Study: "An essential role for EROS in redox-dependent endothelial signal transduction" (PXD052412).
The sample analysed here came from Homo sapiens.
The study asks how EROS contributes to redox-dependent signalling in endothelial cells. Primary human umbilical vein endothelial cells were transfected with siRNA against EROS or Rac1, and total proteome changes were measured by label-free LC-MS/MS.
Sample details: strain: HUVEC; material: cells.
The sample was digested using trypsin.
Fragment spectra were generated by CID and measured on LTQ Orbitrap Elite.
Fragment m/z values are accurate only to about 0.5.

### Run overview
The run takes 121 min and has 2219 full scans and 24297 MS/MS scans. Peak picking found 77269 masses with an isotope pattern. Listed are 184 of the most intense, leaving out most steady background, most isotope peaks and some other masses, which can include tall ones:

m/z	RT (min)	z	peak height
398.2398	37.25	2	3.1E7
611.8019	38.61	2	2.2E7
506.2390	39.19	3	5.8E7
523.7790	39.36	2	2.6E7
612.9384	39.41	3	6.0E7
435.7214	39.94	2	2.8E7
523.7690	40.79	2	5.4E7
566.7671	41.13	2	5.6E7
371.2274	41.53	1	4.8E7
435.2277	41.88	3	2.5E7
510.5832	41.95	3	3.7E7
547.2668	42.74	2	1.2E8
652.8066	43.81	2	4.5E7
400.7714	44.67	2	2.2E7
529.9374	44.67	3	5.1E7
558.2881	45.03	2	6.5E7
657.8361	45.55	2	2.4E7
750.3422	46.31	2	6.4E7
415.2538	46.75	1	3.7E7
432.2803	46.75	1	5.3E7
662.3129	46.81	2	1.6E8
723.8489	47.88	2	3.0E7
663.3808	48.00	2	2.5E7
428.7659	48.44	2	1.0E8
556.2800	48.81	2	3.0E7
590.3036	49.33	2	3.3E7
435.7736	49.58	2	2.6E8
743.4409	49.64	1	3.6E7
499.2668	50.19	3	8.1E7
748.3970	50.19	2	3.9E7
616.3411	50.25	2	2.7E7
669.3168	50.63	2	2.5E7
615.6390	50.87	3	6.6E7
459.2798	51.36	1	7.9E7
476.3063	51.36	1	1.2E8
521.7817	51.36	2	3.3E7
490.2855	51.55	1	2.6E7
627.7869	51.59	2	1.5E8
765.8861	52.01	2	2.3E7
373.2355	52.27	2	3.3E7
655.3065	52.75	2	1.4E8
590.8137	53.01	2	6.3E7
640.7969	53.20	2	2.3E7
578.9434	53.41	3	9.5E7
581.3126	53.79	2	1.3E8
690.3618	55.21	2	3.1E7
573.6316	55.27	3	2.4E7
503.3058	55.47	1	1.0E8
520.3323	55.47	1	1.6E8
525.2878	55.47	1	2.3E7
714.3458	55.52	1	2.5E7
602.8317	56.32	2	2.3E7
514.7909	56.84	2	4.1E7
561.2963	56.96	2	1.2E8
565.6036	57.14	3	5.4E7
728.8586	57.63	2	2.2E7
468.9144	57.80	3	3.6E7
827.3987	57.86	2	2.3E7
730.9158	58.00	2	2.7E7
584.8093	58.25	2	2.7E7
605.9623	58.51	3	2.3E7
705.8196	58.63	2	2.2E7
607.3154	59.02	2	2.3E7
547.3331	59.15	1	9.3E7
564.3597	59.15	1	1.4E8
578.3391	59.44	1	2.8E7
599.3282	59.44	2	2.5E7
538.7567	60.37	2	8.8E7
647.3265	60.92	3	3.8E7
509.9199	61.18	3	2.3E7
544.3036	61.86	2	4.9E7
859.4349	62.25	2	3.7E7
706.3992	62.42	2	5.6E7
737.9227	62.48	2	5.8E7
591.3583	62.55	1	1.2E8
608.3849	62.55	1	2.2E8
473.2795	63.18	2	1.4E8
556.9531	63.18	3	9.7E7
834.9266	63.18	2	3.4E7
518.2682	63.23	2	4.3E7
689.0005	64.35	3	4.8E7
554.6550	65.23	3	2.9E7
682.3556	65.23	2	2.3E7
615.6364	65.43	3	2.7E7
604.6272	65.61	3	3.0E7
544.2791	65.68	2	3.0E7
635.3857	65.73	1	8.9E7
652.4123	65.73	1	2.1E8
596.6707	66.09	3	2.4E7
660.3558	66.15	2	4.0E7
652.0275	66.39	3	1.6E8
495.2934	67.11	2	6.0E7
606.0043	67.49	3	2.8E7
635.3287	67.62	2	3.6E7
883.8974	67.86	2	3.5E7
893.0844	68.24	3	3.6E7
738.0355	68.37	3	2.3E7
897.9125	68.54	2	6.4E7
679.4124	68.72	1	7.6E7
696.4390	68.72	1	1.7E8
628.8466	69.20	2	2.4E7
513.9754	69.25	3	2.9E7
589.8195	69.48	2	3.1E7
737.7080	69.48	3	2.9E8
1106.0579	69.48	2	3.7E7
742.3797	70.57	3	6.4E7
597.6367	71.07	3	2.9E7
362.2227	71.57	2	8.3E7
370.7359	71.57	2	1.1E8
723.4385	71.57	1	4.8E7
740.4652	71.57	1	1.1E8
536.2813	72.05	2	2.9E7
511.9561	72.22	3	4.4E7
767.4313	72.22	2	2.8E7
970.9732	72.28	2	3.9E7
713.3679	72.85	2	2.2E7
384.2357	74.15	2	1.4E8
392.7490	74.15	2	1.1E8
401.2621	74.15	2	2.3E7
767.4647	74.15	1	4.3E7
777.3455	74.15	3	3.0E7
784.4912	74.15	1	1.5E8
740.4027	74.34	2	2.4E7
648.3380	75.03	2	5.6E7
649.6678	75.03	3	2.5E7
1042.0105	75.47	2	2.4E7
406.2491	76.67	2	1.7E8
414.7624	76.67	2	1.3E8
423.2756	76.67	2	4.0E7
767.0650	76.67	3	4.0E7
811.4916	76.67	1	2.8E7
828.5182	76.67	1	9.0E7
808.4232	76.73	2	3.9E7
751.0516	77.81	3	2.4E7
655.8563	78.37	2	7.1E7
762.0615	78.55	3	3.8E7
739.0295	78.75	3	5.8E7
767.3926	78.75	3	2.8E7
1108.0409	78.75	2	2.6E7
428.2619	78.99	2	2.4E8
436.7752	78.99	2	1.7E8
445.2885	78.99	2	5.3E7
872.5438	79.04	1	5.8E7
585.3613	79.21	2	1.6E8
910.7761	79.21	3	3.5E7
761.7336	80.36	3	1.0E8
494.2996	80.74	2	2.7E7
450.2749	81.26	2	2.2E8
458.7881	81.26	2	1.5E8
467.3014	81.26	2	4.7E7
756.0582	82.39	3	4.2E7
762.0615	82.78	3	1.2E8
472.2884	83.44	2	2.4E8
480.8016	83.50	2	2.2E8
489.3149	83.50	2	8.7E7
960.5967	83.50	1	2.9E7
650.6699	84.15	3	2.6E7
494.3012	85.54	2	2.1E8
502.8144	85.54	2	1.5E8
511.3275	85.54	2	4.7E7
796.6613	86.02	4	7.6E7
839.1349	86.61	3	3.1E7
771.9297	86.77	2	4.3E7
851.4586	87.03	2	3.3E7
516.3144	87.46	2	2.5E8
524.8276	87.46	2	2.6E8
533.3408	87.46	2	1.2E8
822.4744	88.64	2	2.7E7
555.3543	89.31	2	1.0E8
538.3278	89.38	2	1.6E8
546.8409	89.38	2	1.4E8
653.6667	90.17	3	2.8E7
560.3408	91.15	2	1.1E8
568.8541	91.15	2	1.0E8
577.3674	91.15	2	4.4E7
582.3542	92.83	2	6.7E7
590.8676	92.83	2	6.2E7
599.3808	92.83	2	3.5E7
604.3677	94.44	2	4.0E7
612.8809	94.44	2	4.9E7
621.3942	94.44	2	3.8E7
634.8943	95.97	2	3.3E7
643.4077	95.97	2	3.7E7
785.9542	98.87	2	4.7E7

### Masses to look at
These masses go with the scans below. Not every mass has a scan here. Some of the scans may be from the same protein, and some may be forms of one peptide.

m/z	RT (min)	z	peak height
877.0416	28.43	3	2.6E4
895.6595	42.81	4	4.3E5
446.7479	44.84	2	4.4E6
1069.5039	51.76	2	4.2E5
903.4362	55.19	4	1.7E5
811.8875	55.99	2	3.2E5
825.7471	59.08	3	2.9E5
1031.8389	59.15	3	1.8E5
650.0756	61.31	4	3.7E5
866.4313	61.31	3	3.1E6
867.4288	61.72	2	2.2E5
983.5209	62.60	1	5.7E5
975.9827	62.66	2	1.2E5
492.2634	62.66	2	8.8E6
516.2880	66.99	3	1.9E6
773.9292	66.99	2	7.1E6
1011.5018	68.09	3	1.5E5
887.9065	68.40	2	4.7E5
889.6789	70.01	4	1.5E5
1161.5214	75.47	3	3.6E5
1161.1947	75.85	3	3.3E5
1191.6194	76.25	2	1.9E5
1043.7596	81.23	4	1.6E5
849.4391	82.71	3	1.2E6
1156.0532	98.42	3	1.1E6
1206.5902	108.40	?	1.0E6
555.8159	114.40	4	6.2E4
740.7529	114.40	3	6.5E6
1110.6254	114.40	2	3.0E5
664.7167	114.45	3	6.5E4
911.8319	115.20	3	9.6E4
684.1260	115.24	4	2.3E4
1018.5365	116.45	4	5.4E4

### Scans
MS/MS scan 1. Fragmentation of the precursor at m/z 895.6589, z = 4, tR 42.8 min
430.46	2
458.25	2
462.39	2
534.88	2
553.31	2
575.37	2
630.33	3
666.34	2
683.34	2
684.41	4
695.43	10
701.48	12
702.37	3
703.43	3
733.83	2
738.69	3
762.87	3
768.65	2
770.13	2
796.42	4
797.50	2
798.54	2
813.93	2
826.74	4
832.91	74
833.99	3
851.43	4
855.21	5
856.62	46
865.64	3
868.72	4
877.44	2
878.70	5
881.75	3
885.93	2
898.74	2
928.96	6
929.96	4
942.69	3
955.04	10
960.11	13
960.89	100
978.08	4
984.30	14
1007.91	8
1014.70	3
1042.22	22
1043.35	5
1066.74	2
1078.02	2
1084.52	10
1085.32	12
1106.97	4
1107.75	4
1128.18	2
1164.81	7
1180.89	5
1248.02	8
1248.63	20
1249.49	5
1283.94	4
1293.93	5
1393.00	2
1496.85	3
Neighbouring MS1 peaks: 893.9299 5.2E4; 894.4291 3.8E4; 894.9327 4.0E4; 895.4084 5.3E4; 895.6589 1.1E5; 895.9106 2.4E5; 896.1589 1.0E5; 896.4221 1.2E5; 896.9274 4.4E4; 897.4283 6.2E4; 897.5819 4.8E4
First choice: AQETEAAPSQAPADEPEPESAAAQSQEN(deam)QDTRPK (prob. 0.15); or AQETEAAPSQAPADEPEPESAAAQSQENQDTRPK selected as M+1 (prob. 0.05); or AQETEAAPSQAPADEPEPESAAAQ(deam)SQENQDTRPK (prob. 0.05); or AQETEAAPSQAPADEPEPESAAAQSQ(deam)ENQDTRPK (prob. 0.05)
Source protein: Melanoma-associated antigen D2 (MAGED2, Q9UNF1), if the peptide is right
Assignments, taking the likeliest candidate:
m/z 630.33: b6
m/z 666.34: y11(2+)
m/z 695.43: y19(3+)
m/z 701.48: b7
m/z 702.37: b7 isotope
m/z 832.91: y23(3+)
m/z 856.62: y24(3+)
m/z 960.89: y27(3+)
m/z 984.30: y28(3+)
m/z 1007.91: y29(3+)
m/z 1042.22: y19(2+)
m/z 1084.52: b11
m/z 1106.97: y20(2+)
m/z 1248.63: y23(2+)
m/z 1496.85: b15

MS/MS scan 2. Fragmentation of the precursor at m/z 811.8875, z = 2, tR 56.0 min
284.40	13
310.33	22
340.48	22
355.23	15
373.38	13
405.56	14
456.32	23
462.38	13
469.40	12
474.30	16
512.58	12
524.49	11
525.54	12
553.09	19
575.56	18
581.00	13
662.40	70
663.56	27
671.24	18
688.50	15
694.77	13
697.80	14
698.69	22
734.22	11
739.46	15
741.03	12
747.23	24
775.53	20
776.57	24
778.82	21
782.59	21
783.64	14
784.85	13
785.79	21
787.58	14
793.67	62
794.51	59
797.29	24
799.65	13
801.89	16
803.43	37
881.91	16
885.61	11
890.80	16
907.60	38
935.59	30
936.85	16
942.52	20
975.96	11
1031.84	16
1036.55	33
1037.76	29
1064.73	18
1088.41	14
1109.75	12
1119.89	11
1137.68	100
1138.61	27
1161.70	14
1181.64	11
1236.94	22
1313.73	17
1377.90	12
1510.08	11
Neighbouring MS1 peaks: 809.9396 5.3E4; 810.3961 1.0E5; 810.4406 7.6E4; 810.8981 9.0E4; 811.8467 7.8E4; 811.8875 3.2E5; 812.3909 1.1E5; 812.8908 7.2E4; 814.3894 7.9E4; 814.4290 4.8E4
First choice: IN(deam)GTVTENMSLTDAR (prob. 0.99)
Source protein: Tight junction protein 2 (TJP2, Q9UDY2)
Assignments:
m/z 462.38: y4
m/z 469.40: b5-NH3
m/z 575.56: y5
m/z 662.40: y6
m/z 663.56: y6 isotope
m/z 775.53: y7-H2O
m/z 776.57: y7-NH3
m/z 793.67: y7
m/z 907.60: y8
m/z 1036.55: y9
m/z 1137.68: y10
m/z 1138.61: y10 isotope
m/z 1161.70: b11
m/z 1236.94: y11
m/z 1377.90: b13

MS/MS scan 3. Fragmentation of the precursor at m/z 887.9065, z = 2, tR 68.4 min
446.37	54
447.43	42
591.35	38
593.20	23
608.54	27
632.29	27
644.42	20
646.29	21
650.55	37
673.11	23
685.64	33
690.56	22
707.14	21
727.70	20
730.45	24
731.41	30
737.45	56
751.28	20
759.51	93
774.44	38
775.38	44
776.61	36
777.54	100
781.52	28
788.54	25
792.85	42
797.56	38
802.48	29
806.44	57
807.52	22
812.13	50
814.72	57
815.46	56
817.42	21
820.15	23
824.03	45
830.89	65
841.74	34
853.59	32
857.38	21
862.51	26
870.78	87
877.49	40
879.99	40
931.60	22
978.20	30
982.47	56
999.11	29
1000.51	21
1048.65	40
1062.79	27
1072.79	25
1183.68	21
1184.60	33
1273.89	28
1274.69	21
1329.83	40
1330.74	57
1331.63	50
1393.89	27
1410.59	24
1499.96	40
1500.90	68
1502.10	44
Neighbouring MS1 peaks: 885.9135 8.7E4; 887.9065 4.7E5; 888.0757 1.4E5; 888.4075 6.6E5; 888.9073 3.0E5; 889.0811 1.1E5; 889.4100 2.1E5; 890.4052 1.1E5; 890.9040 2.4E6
First choice: KNNFSDTGNFGFGIQE (prob. 0.90)
Source protein: Large ribosomal subunit protein uL5 (RPL11, P62913)
Assignments:
m/z 446.37: y4
m/z 591.35: b5
m/z 650.55: y6
m/z 797.56: y7
m/z 814.72: b15(2+)
m/z 1184.60: y11
m/z 1329.83: b12
m/z 1499.96: b14

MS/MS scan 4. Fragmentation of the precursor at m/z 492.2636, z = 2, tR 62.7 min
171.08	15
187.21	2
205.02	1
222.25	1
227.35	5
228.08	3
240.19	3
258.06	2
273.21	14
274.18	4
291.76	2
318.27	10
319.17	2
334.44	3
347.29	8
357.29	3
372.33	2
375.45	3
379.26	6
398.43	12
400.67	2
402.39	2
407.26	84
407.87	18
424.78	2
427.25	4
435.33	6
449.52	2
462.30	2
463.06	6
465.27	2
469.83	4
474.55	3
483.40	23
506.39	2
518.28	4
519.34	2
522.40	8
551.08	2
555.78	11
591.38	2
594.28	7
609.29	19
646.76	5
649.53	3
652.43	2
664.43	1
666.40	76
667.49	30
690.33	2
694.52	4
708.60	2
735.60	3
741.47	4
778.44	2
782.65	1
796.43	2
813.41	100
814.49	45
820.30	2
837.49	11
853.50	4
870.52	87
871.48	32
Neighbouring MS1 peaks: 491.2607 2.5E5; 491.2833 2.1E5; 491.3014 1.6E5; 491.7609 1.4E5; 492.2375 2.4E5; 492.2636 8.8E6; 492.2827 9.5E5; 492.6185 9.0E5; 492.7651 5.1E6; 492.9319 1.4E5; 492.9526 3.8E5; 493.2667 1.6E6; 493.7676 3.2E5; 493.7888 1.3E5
First choice: IGFGSFVEK (prob. 0.98)
Source protein: Integrin beta-1 (ITGB1, P05556) (or a close relative)
Assignments:
m/z 171.08: b2
m/z 318.27: b3
m/z 347.29: a4
m/z 398.43: y7-H2O(2+)
m/z 407.26: y7(2+)
m/z 462.30: b5
m/z 483.40: p-H2O(2+)
m/z 522.40: y4
m/z 609.29: y5 or b6
m/z 666.40: y6
m/z 667.49: y6 isotope
m/z 796.43: y7-NH3
m/z 813.41: y7
m/z 814.49: y7 isotope
m/z 837.49: b8
m/z 853.50: y8-NH3
m/z 870.52: y8
m/z 871.48: y8 isotope

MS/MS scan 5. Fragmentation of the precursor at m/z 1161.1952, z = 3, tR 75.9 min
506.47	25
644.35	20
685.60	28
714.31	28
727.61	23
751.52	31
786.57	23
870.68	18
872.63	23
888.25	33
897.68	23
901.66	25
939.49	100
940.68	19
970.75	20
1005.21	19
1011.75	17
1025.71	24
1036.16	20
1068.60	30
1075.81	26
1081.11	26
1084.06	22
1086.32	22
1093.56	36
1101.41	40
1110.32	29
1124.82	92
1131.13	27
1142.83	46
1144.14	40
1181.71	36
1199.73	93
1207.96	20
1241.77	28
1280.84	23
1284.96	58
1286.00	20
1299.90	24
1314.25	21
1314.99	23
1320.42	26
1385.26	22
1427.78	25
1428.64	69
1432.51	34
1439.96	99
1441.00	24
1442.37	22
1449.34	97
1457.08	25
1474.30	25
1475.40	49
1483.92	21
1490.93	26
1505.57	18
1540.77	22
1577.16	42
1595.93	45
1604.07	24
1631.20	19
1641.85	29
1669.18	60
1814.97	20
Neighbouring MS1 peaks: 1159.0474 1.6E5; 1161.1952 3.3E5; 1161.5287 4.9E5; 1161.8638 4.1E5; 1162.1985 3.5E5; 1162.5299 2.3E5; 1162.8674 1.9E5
First choice: LTEELQTVENGYHDNPTLEVMETSSEMQEK (prob. 0.90)
Source protein: Podocalyxin (PODXL, O00592)
Assignments:
m/z 714.31: b6 or y12(2+)
m/z 751.52: y6
m/z 872.63: b15(2+)
m/z 939.49: y8
m/z 940.68: y8 isotope
m/z 1025.71: b9-H2O
m/z 1068.60: y9
m/z 1199.73: y10
m/z 1207.96: b21(2+)
m/z 1284.96: y22(2+)
m/z 1427.78: y12
m/z 1474.30: b26(2+)
m/z 1505.57: y26(2+)
m/z 1540.77: y13
m/z 1604.07: b28(2+)
m/z 1641.85: y14

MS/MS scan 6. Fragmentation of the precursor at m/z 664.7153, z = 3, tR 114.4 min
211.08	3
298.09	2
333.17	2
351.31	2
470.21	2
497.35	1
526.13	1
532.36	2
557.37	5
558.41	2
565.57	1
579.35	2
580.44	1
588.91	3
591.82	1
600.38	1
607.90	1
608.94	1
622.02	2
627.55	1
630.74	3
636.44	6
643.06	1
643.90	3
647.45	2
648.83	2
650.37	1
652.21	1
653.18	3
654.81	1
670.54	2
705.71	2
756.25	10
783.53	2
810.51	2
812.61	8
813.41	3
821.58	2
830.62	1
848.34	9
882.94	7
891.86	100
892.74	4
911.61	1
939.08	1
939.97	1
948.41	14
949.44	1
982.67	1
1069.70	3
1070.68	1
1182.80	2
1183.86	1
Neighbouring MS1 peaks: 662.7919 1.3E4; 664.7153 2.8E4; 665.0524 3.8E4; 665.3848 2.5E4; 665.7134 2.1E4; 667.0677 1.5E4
First choice: PLSALTNILSAQLISHWK (prob. 0.99)
Source protein: Plasminogen activator inhibitor 1 (SERPINE1, P05121)
Assignments:
m/z 211.08: b2
m/z 333.17: y2
m/z 557.37: y4
m/z 558.41: y4 isotope
m/z 705.71: y12(2+)
m/z 756.25: y13(2+)
m/z 783.53: y6
m/z 812.61: y14(2+)
m/z 821.58: b16-H2O(2+)
m/z 848.34: y15(2+)
m/z 891.86: y16(2+)
m/z 948.41: y17(2+)
m/z 1069.70: y9
m/z 1070.68: y9 isotope

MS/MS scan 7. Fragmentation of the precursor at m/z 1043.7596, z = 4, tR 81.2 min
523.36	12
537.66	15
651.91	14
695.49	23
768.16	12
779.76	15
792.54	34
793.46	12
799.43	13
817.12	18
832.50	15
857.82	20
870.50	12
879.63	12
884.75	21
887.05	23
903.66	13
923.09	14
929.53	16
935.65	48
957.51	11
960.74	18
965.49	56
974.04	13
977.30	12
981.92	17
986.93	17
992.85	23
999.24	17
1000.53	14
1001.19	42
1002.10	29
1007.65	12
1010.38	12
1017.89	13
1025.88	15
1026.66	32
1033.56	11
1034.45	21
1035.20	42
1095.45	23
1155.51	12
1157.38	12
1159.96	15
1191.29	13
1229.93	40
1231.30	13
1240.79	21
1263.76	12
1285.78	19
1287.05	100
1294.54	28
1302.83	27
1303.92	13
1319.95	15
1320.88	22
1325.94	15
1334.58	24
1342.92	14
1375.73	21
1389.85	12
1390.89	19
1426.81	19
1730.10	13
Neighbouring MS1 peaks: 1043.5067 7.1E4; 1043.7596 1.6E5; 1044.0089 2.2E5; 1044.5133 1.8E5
First choice: NTVHDQEHIMEHLEGVINKPEAEMSPQELQLHYFK selected as M+1 (prob. 0.85)
Source protein: Multiple coagulation factor deficiency protein 2 (MCFD2, Q8NI22)
Assignments:
m/z 651.91: y10(2+)
m/z 695.49: b6
m/z 884.75: b23(3+)
m/z 935.65: b16(2+)
m/z 957.51: b25(3+)
m/z 974.04: y16(2+)
m/z 1033.56: y26(3+)
m/z 1095.45: y18(2+)
m/z 1159.96: y29(3+)
m/z 1229.93: y21(2+)
m/z 1294.54: y22(2+)
m/z 1302.83: y10
m/z 1303.92: y10 isotope
m/z 1334.58: b11
m/z 1389.85: y11

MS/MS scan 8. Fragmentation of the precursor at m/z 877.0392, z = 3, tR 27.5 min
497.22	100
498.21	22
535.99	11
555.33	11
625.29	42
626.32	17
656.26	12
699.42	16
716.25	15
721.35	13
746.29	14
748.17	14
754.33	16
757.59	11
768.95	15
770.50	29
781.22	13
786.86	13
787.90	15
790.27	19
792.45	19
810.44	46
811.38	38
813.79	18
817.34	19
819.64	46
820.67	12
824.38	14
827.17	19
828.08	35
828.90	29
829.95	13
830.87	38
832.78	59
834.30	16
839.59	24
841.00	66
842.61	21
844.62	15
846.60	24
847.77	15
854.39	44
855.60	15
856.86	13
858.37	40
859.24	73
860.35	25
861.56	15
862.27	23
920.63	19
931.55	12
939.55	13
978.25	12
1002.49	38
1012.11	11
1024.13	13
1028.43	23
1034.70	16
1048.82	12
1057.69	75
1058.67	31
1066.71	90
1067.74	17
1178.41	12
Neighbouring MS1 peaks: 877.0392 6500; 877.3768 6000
First choice: EDGNEEDKENQGDETQGQQ(deam)PPQR (prob. 0.35); or EDGNEEDKENQGDETQGQ(deam)QPPQR (prob. 0.20); or EDGNEEDKENQGDETQGQQPPQR selected as M+1 (prob. 0.10); or EDGNEEDKENQGDETQGQQPPQ(deam)R (prob. 0.10)
Source protein: Y-box-binding protein 1 (YBX1, P67809), if the peptide is right
Assignments, taking the likeliest candidate:
m/z 497.22: y4
m/z 498.21: y4 isotope
m/z 656.26: b6-H2O
m/z 754.33: y6
m/z 792.45: y14(2+)
m/z 856.86: y15(2+)
m/z 939.55: y8
m/z 1002.49: b18(2+)
m/z 1028.43: b9-H2O
m/z 1066.71: b19(2+)

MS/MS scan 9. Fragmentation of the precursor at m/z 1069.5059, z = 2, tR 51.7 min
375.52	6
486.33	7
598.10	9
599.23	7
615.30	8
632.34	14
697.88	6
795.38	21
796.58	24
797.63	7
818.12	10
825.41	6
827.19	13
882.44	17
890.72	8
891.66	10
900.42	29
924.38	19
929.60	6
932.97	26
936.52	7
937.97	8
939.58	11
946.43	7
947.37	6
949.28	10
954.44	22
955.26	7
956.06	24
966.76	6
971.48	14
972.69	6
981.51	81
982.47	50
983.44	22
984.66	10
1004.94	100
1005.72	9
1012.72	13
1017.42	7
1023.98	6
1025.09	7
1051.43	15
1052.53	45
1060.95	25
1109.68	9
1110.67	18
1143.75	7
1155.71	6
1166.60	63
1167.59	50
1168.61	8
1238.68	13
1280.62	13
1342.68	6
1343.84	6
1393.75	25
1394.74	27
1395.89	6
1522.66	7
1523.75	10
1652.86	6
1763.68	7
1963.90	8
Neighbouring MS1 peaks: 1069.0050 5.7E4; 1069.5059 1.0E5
First choice: no confident match

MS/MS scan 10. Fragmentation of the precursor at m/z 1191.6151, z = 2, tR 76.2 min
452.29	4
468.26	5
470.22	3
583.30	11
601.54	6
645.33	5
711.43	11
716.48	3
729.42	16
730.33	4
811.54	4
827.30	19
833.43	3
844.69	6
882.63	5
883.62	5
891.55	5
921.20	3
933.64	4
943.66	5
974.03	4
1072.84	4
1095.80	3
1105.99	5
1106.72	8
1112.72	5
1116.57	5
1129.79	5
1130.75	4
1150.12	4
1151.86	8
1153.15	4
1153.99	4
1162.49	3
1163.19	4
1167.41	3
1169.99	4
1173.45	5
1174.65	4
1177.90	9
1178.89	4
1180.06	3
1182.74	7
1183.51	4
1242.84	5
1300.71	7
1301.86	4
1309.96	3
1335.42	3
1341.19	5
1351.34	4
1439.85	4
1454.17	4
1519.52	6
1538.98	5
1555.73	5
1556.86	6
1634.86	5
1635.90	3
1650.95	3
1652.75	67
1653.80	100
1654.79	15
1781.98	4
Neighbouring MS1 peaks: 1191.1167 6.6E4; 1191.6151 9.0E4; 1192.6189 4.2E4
First choice: ATDLSIQPPSADLEVQAGQVDVK selected as M+1 (prob. 0.85)
Source protein: Protein AHNAK2 (AHNAK2, Q8IVF2)
Assignments:
m/z 470.22: b5-H2O
m/z 583.30: b6-H2O
m/z 601.54: b6
m/z 645.33: y6
m/z 711.43: b7-H2O
m/z 716.48: y7
m/z 729.42: b7
m/z 730.33: b7 isotope
m/z 827.30: y16(2+)
m/z 844.69: y8
m/z 943.66: y9
m/z 1300.71: y12
m/z 1301.86: y12 isotope
m/z 1538.98: y15-NH3
m/z 1555.73: y15
m/z 1556.86: y15 isotope
m/z 1634.86: y16-H2O
m/z 1652.75: y16

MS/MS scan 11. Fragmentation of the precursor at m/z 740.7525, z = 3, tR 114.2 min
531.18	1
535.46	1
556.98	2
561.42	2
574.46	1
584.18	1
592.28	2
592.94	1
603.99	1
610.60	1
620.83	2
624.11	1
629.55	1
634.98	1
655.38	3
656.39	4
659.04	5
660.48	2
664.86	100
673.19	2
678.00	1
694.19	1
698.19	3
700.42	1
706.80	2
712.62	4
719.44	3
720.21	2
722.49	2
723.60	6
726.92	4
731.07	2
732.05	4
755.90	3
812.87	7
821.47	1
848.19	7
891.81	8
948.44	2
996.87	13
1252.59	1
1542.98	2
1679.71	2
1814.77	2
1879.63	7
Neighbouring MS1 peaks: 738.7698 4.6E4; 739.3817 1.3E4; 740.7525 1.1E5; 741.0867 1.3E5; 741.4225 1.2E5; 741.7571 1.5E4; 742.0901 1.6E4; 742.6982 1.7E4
Against scan 6, this peptide measures about 228.11 Da heavier. Shared peaks include that scan's y13(2+), y14(2+), y15(2+), y16(2+) and y17(2+).
First choice: EVPLSALTNILSAQLISHWK (prob. 0.90)
Source protein: Plasminogen activator inhibitor 1 (SERPINE1, P05121)
Assignments:
m/z 655.38: b13(2+)
m/z 664.86: y18(3+)
m/z 719.44: b14(2+)
m/z 755.90: y13(2+)
m/z 812.87: y14(2+)
m/z 848.19: y15(2+)
m/z 891.81: y16(2+)
m/z 948.44: y17(2+)
m/z 996.87: y18(2+)

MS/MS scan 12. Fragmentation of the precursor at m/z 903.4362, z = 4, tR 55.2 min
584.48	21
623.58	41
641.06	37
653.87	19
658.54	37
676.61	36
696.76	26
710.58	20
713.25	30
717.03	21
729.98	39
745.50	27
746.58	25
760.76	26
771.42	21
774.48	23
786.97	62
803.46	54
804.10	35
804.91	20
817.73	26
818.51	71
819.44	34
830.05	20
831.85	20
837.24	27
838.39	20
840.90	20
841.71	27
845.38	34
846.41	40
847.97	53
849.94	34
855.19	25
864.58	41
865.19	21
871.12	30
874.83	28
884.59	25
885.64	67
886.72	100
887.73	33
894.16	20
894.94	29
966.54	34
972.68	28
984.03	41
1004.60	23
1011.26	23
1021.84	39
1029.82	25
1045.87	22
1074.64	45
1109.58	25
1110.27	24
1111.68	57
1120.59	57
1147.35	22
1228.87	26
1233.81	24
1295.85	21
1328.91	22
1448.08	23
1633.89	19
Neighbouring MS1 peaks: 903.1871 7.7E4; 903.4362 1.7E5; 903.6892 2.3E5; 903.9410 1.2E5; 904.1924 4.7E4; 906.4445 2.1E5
First choice: NHAMKPINDNKEPLNSDVQYTEVQVSSAESHK selected as M+1 (prob. 0.25); or N(deam)HAMKPINDNKEPLNSDVQYTEVQVSSAESHK (prob. 0.05)
Source protein: Platelet endothelial cell adhesion molecule (PECAM1, P16284), if the peptide is right
Assignments, taking the likeliest candidate:
m/z 658.54: y6
m/z 696.76: b12(2+)
m/z 745.50: y7 or b13(2+)
m/z 774.48: b7-H2O
m/z 804.10: b21(3+)
m/z 846.41: y15(2+)
m/z 894.94: y16-H2O(2+)
m/z 972.68: y9
m/z 1109.58: y20(2+) or b30(3+)
m/z 1120.59: y30(3+)

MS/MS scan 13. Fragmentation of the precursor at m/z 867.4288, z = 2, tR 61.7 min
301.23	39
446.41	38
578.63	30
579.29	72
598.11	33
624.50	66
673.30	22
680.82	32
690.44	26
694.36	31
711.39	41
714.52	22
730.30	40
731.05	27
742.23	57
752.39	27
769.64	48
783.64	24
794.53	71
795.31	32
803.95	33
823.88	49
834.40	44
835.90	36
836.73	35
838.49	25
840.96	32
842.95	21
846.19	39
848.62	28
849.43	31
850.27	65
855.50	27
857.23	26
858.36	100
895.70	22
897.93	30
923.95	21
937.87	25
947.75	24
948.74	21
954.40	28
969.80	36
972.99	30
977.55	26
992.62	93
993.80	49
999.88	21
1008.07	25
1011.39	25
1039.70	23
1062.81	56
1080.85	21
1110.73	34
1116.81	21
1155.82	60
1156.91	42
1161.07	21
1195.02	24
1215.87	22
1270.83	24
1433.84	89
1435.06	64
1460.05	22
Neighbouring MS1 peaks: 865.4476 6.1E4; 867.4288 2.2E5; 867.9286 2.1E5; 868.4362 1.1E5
First choice: HYYDYPSIAHLVQK (prob. 0.90)
Source protein: Integrin beta-1 (ITGB1, P05556)
Assignments:
m/z 301.23: b2
m/z 578.63: y10(2+)
m/z 579.29: b4
m/z 624.50: y5
m/z 742.23: b5
m/z 794.53: b13(2+)
m/z 858.36: p-H2O(2+)
m/z 895.70: y8
m/z 992.62: y9
m/z 993.80: y9 isotope
m/z 1110.73: b9
m/z 1155.82: y10
m/z 1156.91: y10 isotope
m/z 1270.83: y11
m/z 1433.84: y12

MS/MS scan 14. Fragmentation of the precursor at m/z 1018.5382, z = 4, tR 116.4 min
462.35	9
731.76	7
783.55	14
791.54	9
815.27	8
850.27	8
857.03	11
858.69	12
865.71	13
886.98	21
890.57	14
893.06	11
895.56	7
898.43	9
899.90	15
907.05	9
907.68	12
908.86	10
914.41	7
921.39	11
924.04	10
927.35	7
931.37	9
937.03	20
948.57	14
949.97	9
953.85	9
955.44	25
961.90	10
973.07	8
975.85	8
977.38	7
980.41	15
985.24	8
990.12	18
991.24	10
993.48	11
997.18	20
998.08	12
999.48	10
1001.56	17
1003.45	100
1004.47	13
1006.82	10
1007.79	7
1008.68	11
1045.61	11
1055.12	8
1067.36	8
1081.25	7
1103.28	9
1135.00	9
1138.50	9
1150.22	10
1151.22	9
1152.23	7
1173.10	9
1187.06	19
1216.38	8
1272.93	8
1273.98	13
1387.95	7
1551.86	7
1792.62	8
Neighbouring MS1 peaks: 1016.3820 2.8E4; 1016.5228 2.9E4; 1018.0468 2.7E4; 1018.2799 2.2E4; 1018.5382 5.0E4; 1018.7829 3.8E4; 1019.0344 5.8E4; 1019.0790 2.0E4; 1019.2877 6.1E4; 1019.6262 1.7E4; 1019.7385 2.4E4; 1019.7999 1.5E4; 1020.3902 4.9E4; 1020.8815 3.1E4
First choice: TVAAPDNLPNYENTVVFSLSSFQYLILAAAVSKGAPFR (prob. 0.50); or MRHLSTGTMTGLAIQYALNIAFSEAEGARPLRENVPR (prob. 0.25)
Another sequence also explains some of the peaks.
Source protein: Polyamine-transporting ATPase 13A2 (ATP13A2, Q9NQ11), if the peptide is right
Assignments, taking the likeliest candidate:
m/z 914.41: y9-H2O
m/z 993.48: b10
m/z 1003.45: y10
m/z 1004.47: y10 isotope
m/z 1067.36: b20(2+)
m/z 1135.00: y31(3+)
m/z 1138.50: b11-H2O
m/z 1173.10: y32(3+)
m/z 1187.06: y22(2+)

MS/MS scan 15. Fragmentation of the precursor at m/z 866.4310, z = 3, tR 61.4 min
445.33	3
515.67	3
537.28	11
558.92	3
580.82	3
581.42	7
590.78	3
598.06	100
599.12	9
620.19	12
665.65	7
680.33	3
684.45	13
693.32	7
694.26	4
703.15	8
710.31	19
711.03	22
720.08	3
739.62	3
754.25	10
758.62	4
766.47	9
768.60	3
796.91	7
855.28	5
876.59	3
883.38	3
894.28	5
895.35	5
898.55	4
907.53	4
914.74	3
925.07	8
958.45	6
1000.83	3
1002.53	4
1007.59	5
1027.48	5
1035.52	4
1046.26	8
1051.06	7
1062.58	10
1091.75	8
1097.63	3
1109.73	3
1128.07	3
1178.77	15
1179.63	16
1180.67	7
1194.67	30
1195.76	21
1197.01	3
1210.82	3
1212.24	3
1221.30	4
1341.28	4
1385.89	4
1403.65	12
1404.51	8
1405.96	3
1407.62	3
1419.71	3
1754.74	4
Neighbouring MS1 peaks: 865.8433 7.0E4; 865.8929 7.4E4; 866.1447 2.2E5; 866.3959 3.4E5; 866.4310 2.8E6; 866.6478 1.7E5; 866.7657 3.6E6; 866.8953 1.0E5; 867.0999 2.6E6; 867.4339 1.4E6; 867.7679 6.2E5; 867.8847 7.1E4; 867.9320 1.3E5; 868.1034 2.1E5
First choice: LGHPEALSAGTGSPQPPSFTYAQQR (prob. 0.90)
Source protein: Zyxin (ZYX, Q15942)
Assignments:
m/z 537.28: b12-H2O(2+)
m/z 598.06: y10(2+)
m/z 665.65: y5
m/z 710.31: y12(2+)
m/z 754.25: y13(2+)
m/z 766.47: y6
m/z 876.59: b9
m/z 1091.75: b12
m/z 1097.63: y9
m/z 1178.77: b13
m/z 1194.67: y10
m/z 1195.76: y10 isotope
m/z 1212.24: b24(2+)
m/z 1385.89: b15-H2O
m/z 1403.65: b15
m/z 1404.51: b15 isotope
m/z 1419.71: y12

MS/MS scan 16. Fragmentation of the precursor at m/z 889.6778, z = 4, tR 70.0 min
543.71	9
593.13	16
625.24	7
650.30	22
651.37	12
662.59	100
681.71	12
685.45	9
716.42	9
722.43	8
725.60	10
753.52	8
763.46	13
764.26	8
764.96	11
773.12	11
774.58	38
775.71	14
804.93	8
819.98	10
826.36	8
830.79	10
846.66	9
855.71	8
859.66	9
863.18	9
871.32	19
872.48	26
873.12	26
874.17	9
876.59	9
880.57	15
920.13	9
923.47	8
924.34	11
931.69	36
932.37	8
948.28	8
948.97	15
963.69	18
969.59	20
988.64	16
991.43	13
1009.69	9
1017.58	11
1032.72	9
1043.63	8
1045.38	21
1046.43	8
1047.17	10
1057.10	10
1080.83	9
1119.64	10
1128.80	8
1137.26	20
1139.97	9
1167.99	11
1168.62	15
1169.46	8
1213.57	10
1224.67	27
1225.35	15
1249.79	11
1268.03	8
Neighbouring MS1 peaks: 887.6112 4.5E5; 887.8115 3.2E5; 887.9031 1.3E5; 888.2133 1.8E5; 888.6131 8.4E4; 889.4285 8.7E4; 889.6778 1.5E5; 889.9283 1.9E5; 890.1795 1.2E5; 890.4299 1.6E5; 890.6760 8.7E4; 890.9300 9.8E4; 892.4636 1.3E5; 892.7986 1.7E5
First choice: GEEILIQHSAAETSGDAGEKPDVLSQELGMEGEK selected as M+1 (prob. 0.90)
Source protein: Nesprin-1 (SYNE1, Q8NF91)
Assignments:
m/z 593.13: y5
m/z 650.30: y6
m/z 651.37: y6 isotope
m/z 763.46: y7
m/z 764.26: y7 isotope
m/z 819.98: b16(2+)
m/z 855.71: b17(2+)
m/z 923.47: y17(2+)
m/z 931.69: b27(3+)
m/z 948.28: b19(2+)
m/z 1045.38: y20(2+)
m/z 1167.99: b23(2+)
m/z 1224.67: b24(2+)
m/z 1268.03: b25(2+)

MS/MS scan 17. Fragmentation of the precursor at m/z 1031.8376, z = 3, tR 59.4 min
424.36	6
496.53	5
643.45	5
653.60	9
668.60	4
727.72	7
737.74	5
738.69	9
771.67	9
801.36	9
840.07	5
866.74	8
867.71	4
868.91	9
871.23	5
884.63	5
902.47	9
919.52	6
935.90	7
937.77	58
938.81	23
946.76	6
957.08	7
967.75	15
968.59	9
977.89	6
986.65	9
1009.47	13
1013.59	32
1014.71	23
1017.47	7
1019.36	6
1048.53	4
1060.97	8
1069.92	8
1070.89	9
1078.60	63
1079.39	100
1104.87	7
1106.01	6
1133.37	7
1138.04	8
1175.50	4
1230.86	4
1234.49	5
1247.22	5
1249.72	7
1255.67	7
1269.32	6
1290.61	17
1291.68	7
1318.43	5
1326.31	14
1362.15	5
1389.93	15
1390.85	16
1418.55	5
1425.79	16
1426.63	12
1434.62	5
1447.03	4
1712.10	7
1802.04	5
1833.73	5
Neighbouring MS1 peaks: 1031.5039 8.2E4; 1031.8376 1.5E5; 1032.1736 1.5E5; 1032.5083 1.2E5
First choice: SILKPSTPIPPQEGEEVGESSEEQDNAPK selected as M+1 (prob. 0.75); or SILKPSTPIPPQ(deam)EGEEVGESSEEQDNAPK (prob. 0.15)
A deamidated peptide is hard to tell from a heavier isotope of the unmodified one.
Source protein: Tight junction protein 2 (TJP2, Q9UDY2)
Assignments, taking the likeliest candidate:
m/z 424.36: b4-H2O
m/z 727.72: b7
m/z 801.36: y7
m/z 902.47: b17(2+)
m/z 937.77: b9
m/z 938.81: b9 isotope
m/z 1017.47: y9
m/z 1078.60: y20(2+)
m/z 1138.04: b22-H2O(2+) or b22-NH3(2+)
m/z 1234.49: y23(2+)
m/z 1290.61: y12
m/z 1291.68: y12 isotope
m/z 1326.31: y25(2+)
m/z 1389.93: b26(2+) or y13
m/z 1447.03: y27(2+)
m/z 1833.73: y17

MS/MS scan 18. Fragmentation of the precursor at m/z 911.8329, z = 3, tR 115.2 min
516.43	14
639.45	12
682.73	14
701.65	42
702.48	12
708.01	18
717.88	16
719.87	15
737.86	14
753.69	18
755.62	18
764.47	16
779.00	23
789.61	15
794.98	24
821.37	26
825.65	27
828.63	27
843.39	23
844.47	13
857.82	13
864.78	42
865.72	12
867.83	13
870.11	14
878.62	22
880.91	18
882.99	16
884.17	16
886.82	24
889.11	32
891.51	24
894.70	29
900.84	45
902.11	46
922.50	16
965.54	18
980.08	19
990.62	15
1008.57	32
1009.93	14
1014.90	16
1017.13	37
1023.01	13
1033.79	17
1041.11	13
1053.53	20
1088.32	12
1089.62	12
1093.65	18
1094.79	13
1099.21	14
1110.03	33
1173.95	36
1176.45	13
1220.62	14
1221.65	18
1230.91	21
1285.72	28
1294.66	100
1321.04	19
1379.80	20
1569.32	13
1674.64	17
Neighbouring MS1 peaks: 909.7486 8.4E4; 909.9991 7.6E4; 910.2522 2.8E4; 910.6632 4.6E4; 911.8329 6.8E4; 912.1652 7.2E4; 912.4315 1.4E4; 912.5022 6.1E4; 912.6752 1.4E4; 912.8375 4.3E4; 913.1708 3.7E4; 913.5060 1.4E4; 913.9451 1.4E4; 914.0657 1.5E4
First choice: ISSHIPLIIQFFMLQTYGQQLQK (prob. 0.90)
Source protein: Interferon-induced GTP-binding protein Mx1 (MX1, P20591)
Assignments:
m/z 516.43: y4
m/z 701.65: y6
m/z 702.48: y6 isotope
m/z 755.62: b13-H2O(2+)
m/z 764.47: b13(2+)
m/z 821.37: b14(2+)
m/z 864.78: y7
m/z 865.72: y7 isotope
m/z 880.91: y14(2+)
m/z 965.54: y8
m/z 1017.13: b17(2+)
m/z 1093.65: y9
m/z 1094.79: y9 isotope
m/z 1110.03: b19(2+)
m/z 1173.95: b20(2+)
m/z 1294.66: b22(2+)

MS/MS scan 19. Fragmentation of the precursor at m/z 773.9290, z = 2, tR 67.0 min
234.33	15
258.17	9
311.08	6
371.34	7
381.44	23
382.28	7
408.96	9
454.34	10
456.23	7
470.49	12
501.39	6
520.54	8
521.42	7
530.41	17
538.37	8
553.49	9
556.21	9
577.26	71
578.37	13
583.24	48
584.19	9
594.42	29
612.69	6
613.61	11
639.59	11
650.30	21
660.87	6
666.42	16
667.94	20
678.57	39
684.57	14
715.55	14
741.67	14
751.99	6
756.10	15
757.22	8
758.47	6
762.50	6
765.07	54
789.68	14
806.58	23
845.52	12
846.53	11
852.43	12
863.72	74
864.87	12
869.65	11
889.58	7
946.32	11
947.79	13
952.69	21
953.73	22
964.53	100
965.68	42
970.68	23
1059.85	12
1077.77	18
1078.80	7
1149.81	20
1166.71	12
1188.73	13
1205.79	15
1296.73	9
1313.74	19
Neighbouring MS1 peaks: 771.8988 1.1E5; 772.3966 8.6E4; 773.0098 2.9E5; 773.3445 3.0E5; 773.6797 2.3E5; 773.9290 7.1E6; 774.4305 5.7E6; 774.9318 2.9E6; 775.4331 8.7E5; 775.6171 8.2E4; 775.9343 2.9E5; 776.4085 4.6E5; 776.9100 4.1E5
First choice: VLEQLTGQTPVFSK (prob. 0.99)
Source protein: Large ribosomal subunit protein uL5 (RPL11, P62913)
Assignments:
m/z 234.33: y2
m/z 381.44: y3
m/z 382.28: y3 isotope
m/z 470.49: b4
m/z 577.26: y5
m/z 578.37: y5 isotope
m/z 583.24: b5
m/z 584.19: b5 isotope
m/z 666.42: b6-H2O
m/z 667.94: y12(2+)
m/z 678.57: y6
m/z 684.57: b6
m/z 741.67: b7
m/z 765.07: p-H2O(2+)
m/z 806.58: y7
m/z 845.52: y8-H2O
m/z 863.72: y8
m/z 864.87: y8 isotope
m/z 869.65: b8
m/z 952.69: b9-H2O
m/z 953.73: b9-NH3
m/z 964.53: y9
m/z 965.68: y9 isotope
m/z 970.68: b9
m/z 1077.77: y10
m/z 1078.80: y10 isotope
m/z 1149.81: b11-NH3
m/z 1166.71: b11
m/z 1188.73: y11-NH3
m/z 1205.79: y11
m/z 1296.73: b12-NH3
m/z 1313.74: b12

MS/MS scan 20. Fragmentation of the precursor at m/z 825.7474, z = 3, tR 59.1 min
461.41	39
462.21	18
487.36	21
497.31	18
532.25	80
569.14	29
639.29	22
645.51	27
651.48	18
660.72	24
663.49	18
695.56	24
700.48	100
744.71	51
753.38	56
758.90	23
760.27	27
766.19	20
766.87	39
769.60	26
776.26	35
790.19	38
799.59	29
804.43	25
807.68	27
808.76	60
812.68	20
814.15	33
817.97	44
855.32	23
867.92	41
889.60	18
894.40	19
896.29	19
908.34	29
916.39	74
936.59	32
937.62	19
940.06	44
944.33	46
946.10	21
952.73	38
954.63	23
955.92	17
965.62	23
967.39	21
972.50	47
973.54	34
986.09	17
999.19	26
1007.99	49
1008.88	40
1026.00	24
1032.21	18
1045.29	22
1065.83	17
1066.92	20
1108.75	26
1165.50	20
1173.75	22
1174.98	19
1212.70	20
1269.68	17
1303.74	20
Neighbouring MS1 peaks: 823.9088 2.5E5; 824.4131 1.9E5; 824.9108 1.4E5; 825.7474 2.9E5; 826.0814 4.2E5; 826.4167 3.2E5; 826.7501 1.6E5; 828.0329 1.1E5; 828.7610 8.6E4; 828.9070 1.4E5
First choice: EAPATQASSTTQLTDTQVLAAENK (prob. 0.90)
Source protein: Melanoma-associated antigen D2 (MAGED2, Q9UNF1)
Assignments:
m/z 461.41: y4
m/z 487.36: y9(2+)
m/z 532.25: y5
m/z 645.51: y6
m/z 651.48: b7-H2O
m/z 744.71: y7
m/z 766.87: y14(2+)
m/z 916.39: b18(2+)
m/z 944.33: b10
m/z 972.50: b19(2+)
m/z 999.19: b20-H2O(2+)
m/z 1007.99: b20(2+)
m/z 1173.75: y23(2+) or b12

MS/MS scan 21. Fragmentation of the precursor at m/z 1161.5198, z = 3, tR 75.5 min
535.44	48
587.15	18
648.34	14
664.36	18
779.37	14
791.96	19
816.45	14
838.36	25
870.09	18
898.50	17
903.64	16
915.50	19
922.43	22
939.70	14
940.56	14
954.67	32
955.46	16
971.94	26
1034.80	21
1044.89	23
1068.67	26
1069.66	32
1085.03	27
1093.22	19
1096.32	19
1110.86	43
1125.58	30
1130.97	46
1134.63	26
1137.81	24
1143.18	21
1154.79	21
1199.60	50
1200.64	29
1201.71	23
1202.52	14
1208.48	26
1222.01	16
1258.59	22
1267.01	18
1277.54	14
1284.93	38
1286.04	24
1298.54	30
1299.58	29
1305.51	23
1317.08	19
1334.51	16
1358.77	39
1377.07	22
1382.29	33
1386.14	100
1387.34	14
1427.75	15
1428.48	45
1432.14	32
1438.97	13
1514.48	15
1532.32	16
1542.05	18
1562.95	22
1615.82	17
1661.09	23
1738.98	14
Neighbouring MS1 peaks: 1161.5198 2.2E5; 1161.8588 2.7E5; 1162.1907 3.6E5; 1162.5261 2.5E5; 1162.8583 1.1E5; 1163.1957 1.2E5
Relative to scan 5, this peptide measures about 0.97 Da heavier. Recurring here: that scan's y8, y9, y10, y12 and y22(2+).
First choice: LTEELQTVEN(deam)GYHDNPTLEVMETSSEMQEK (prob. 0.60); or LTEELQ(deam)TVENGYHDNPTLEVMETSSEMQEK (prob. 0.15); or LTEELQTVENGYHDN(deam)PTLEVMETSSEMQEK (prob. 0.10)
The peaks do not settle the modification site.
Source protein: Podocalyxin (PODXL, O00592)
Assignments, taking the likeliest candidate:
m/z 535.44: y4
m/z 664.36: y5
m/z 838.36: y7
m/z 870.09: y15(2+)
m/z 922.43: y8-NH3
m/z 939.70: y8
m/z 971.94: b17(2+)
m/z 1068.67: y9
m/z 1093.22: b19(2+)
m/z 1134.63: y19(2+)
m/z 1199.60: y10
m/z 1200.64: y10 isotope
m/z 1208.48: b21(2+)
m/z 1284.93: y22(2+)
m/z 1298.54: y11
m/z 1299.58: y11 isotope
m/z 1427.75: y12
m/z 1738.98: y15

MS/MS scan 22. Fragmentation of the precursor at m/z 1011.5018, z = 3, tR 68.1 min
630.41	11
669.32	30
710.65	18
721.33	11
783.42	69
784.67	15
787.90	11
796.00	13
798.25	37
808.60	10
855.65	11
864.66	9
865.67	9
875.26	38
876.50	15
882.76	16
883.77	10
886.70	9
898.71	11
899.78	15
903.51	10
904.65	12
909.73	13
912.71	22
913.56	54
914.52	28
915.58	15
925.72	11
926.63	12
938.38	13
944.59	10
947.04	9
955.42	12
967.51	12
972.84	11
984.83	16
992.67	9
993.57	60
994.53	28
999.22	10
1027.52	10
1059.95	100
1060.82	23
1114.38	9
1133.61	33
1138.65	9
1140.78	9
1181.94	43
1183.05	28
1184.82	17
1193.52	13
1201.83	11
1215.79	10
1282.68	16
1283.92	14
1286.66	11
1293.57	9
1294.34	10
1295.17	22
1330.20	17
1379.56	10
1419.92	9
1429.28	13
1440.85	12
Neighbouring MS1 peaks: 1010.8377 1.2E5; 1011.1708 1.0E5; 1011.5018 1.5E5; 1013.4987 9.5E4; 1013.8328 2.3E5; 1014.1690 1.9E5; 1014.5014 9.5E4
First choice: RAESPGAPFPGASGPGPGPGAGMDGPGASAVVVR selected as M+2 (prob. 0.90)
Source protein: SH3 and multiple ankyrin repeat domains protein 3 (SHANK3, Q9BYB0)
Assignments:
m/z 630.41: y6
m/z 669.32: b7
m/z 796.00: b18(2+)
m/z 798.25: y18(2+)
m/z 855.65: y9
m/z 875.26: y20(2+)
m/z 903.51: y21(2+)
m/z 912.71: y10
m/z 913.56: b9
m/z 914.52: b9 isotope
m/z 947.04: y22(2+)
m/z 993.57: b23-H2O(2+) or b10-NH3
m/z 1027.52: y11
m/z 1059.95: y25(2+) or b24(2+)
m/z 1138.65: b12
m/z 1181.94: y27(2+)
m/z 1215.79: y13
m/z 1282.68: b14
m/z 1286.66: y14
m/z 1294.34: y30(2+)
m/z 1379.56: b32(2+) or b15
m/z 1440.85: y16

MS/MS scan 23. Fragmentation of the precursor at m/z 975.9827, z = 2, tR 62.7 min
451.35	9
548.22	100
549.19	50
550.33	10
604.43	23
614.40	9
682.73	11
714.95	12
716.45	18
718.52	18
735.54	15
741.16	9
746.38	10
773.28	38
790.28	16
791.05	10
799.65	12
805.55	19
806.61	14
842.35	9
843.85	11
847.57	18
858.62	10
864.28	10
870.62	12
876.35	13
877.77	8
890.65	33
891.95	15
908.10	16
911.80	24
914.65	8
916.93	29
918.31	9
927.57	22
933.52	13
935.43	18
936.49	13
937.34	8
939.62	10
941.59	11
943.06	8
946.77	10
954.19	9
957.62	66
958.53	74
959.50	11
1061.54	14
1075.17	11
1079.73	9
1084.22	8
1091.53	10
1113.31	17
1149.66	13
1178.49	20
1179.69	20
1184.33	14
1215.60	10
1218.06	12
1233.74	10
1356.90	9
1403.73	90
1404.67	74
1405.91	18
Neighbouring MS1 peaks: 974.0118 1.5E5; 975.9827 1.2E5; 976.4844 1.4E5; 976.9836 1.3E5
Against scan 15, the neutral mass is about 646.32 Da lighter. Shared peaks include that scan's b9, b12, b13 and b15. Shifted by that mass: that scan's y9 to 451.35 (y4 here), y10 to 548.22 (y5 here), y12 to 773.28 (y7 here).
First choice: LGHPEALSAGTGSPQPPSFT (prob. 0.99)
Source protein: Zyxin (ZYX, Q15942)
Assignments:
m/z 451.35: y4
m/z 548.22: y5
m/z 718.52: b7
m/z 773.28: y7
m/z 805.55: b8
m/z 842.35: y8-H2O
m/z 876.35: b9
m/z 933.52: b10
m/z 1091.53: b12
m/z 1178.49: b13
m/z 1215.60: y13-H2O
m/z 1233.74: y13
m/z 1403.73: b15
m/z 1404.67: b15 isotope

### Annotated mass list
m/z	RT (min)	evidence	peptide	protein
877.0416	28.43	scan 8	EDGNEEDKENQGDETQGQQ(deam)PPQR (only a guess)	YBX1, if the peptide is right
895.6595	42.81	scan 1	AQETEAAPSQAPADEPEPESAAAQSQEN(deam)QDTRPK (only a guess)	MAGED2, if the peptide is right
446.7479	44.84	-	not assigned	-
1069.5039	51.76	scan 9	not assigned	-
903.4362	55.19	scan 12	NHAMKPINDNKEPLNSDVQYTEVQVSSAESHK selected as M+1 (only a guess)	PECAM1, if the peptide is right
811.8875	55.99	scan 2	IN(deam)GTVTENMSLTDAR	TJP2
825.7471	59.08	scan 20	EAPATQASSTTQLTDTQVLAAENK	MAGED2
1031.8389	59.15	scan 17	SILKPSTPIPPQEGEEVGESSEEQDNAPK selected as M+1 (uncertain)	TJP2
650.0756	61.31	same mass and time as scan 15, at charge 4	LGHPEALSAGTGSPQPPSFTYAQQR	ZYX
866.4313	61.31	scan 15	LGHPEALSAGTGSPQPPSFTYAQQR	ZYX
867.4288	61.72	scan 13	HYYDYPSIAHLVQK	ITGB1
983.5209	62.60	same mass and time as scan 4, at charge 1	IGFGSFVEK	ITGB1 (or a close relative)
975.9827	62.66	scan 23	LGHPEALSAGTGSPQPPSFT	ZYX
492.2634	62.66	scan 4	IGFGSFVEK	ITGB1 (or a close relative)
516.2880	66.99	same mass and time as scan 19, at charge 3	VLEQLTGQTPVFSK	RPL11
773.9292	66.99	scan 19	VLEQLTGQTPVFSK	RPL11
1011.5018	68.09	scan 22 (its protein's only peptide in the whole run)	RAESPGAPFPGASGPGPGPGAGMDGPGASAVVVR selected as M+2	SHANK3 (rests on one peptide)
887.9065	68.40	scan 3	KNNFSDTGNFGFGIQE	RPL11
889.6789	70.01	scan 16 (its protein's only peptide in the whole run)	GEEILIQHSAAETSGDAGEKPDVLSQELGMEGEK selected as M+1	SYNE1 (rests on one peptide)
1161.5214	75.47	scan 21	LTEELQTVEN(deam)GYHDNPTLEVMETSSEMQEK (site uncertain)	PODXL
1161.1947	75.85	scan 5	LTEELQTVENGYHDNPTLEVMETSSEMQEK	PODXL
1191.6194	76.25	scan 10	ATDLSIQPPSADLEVQAGQVDVK selected as M+1	AHNAK2
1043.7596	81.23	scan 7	NTVHDQEHIMEHLEGVINKPEAEMSPQELQLHYFK selected as M+1	MCFD2
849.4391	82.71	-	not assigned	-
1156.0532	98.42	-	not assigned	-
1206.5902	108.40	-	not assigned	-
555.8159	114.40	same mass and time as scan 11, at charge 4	EVPLSALTNILSAQLISHWK	SERPINE1
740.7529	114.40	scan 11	EVPLSALTNILSAQLISHWK	SERPINE1
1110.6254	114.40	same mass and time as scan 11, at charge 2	EVPLSALTNILSAQLISHWK	SERPINE1
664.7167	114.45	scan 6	PLSALTNILSAQLISHWK	SERPINE1
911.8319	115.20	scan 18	ISSHIPLIIQFFMLQTYGQQLQK	MX1
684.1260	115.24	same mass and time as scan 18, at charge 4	ISSHIPLIIQFFMLQTYGQQLQK	MX1
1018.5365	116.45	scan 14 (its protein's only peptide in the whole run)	TVAAPDNLPNYENTVVFSLSSFQYLILAAAVSKGAPFR (only a guess)	ATP13A2, if the peptide is right (rests on one peptide)

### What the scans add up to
- Scans 2 and 17: 2 peptides of Tight junction protein 2 (TJP2, Q9UDY2). These scans cover residues 353-367 and 1048-1076 of its 1190 residues.
- Scans 3 and 19: 2 peptides of Large ribosomal subunit protein uL5 (RPL11, P62913). These scans cover residues 39-52 and 96-111 of its 178 residues.
- Scans 4 and 13: 2 peptides of Integrin beta-1 (ITGB1, P05556). These scans cover residues 182-190 and 312-325 of its 798 residues. 1 of the peptides could also come from a close relative.
- Scans 6 and 11: 2 peptides of Plasminogen activator inhibitor 1 (SERPINE1, P05121). These scans cover residues 267-286 of its 402 residues.
- Scans 15 and 23: 2 peptides of Zyxin (ZYX, Q15942). These scans cover residues 296-320 of its 572 residues.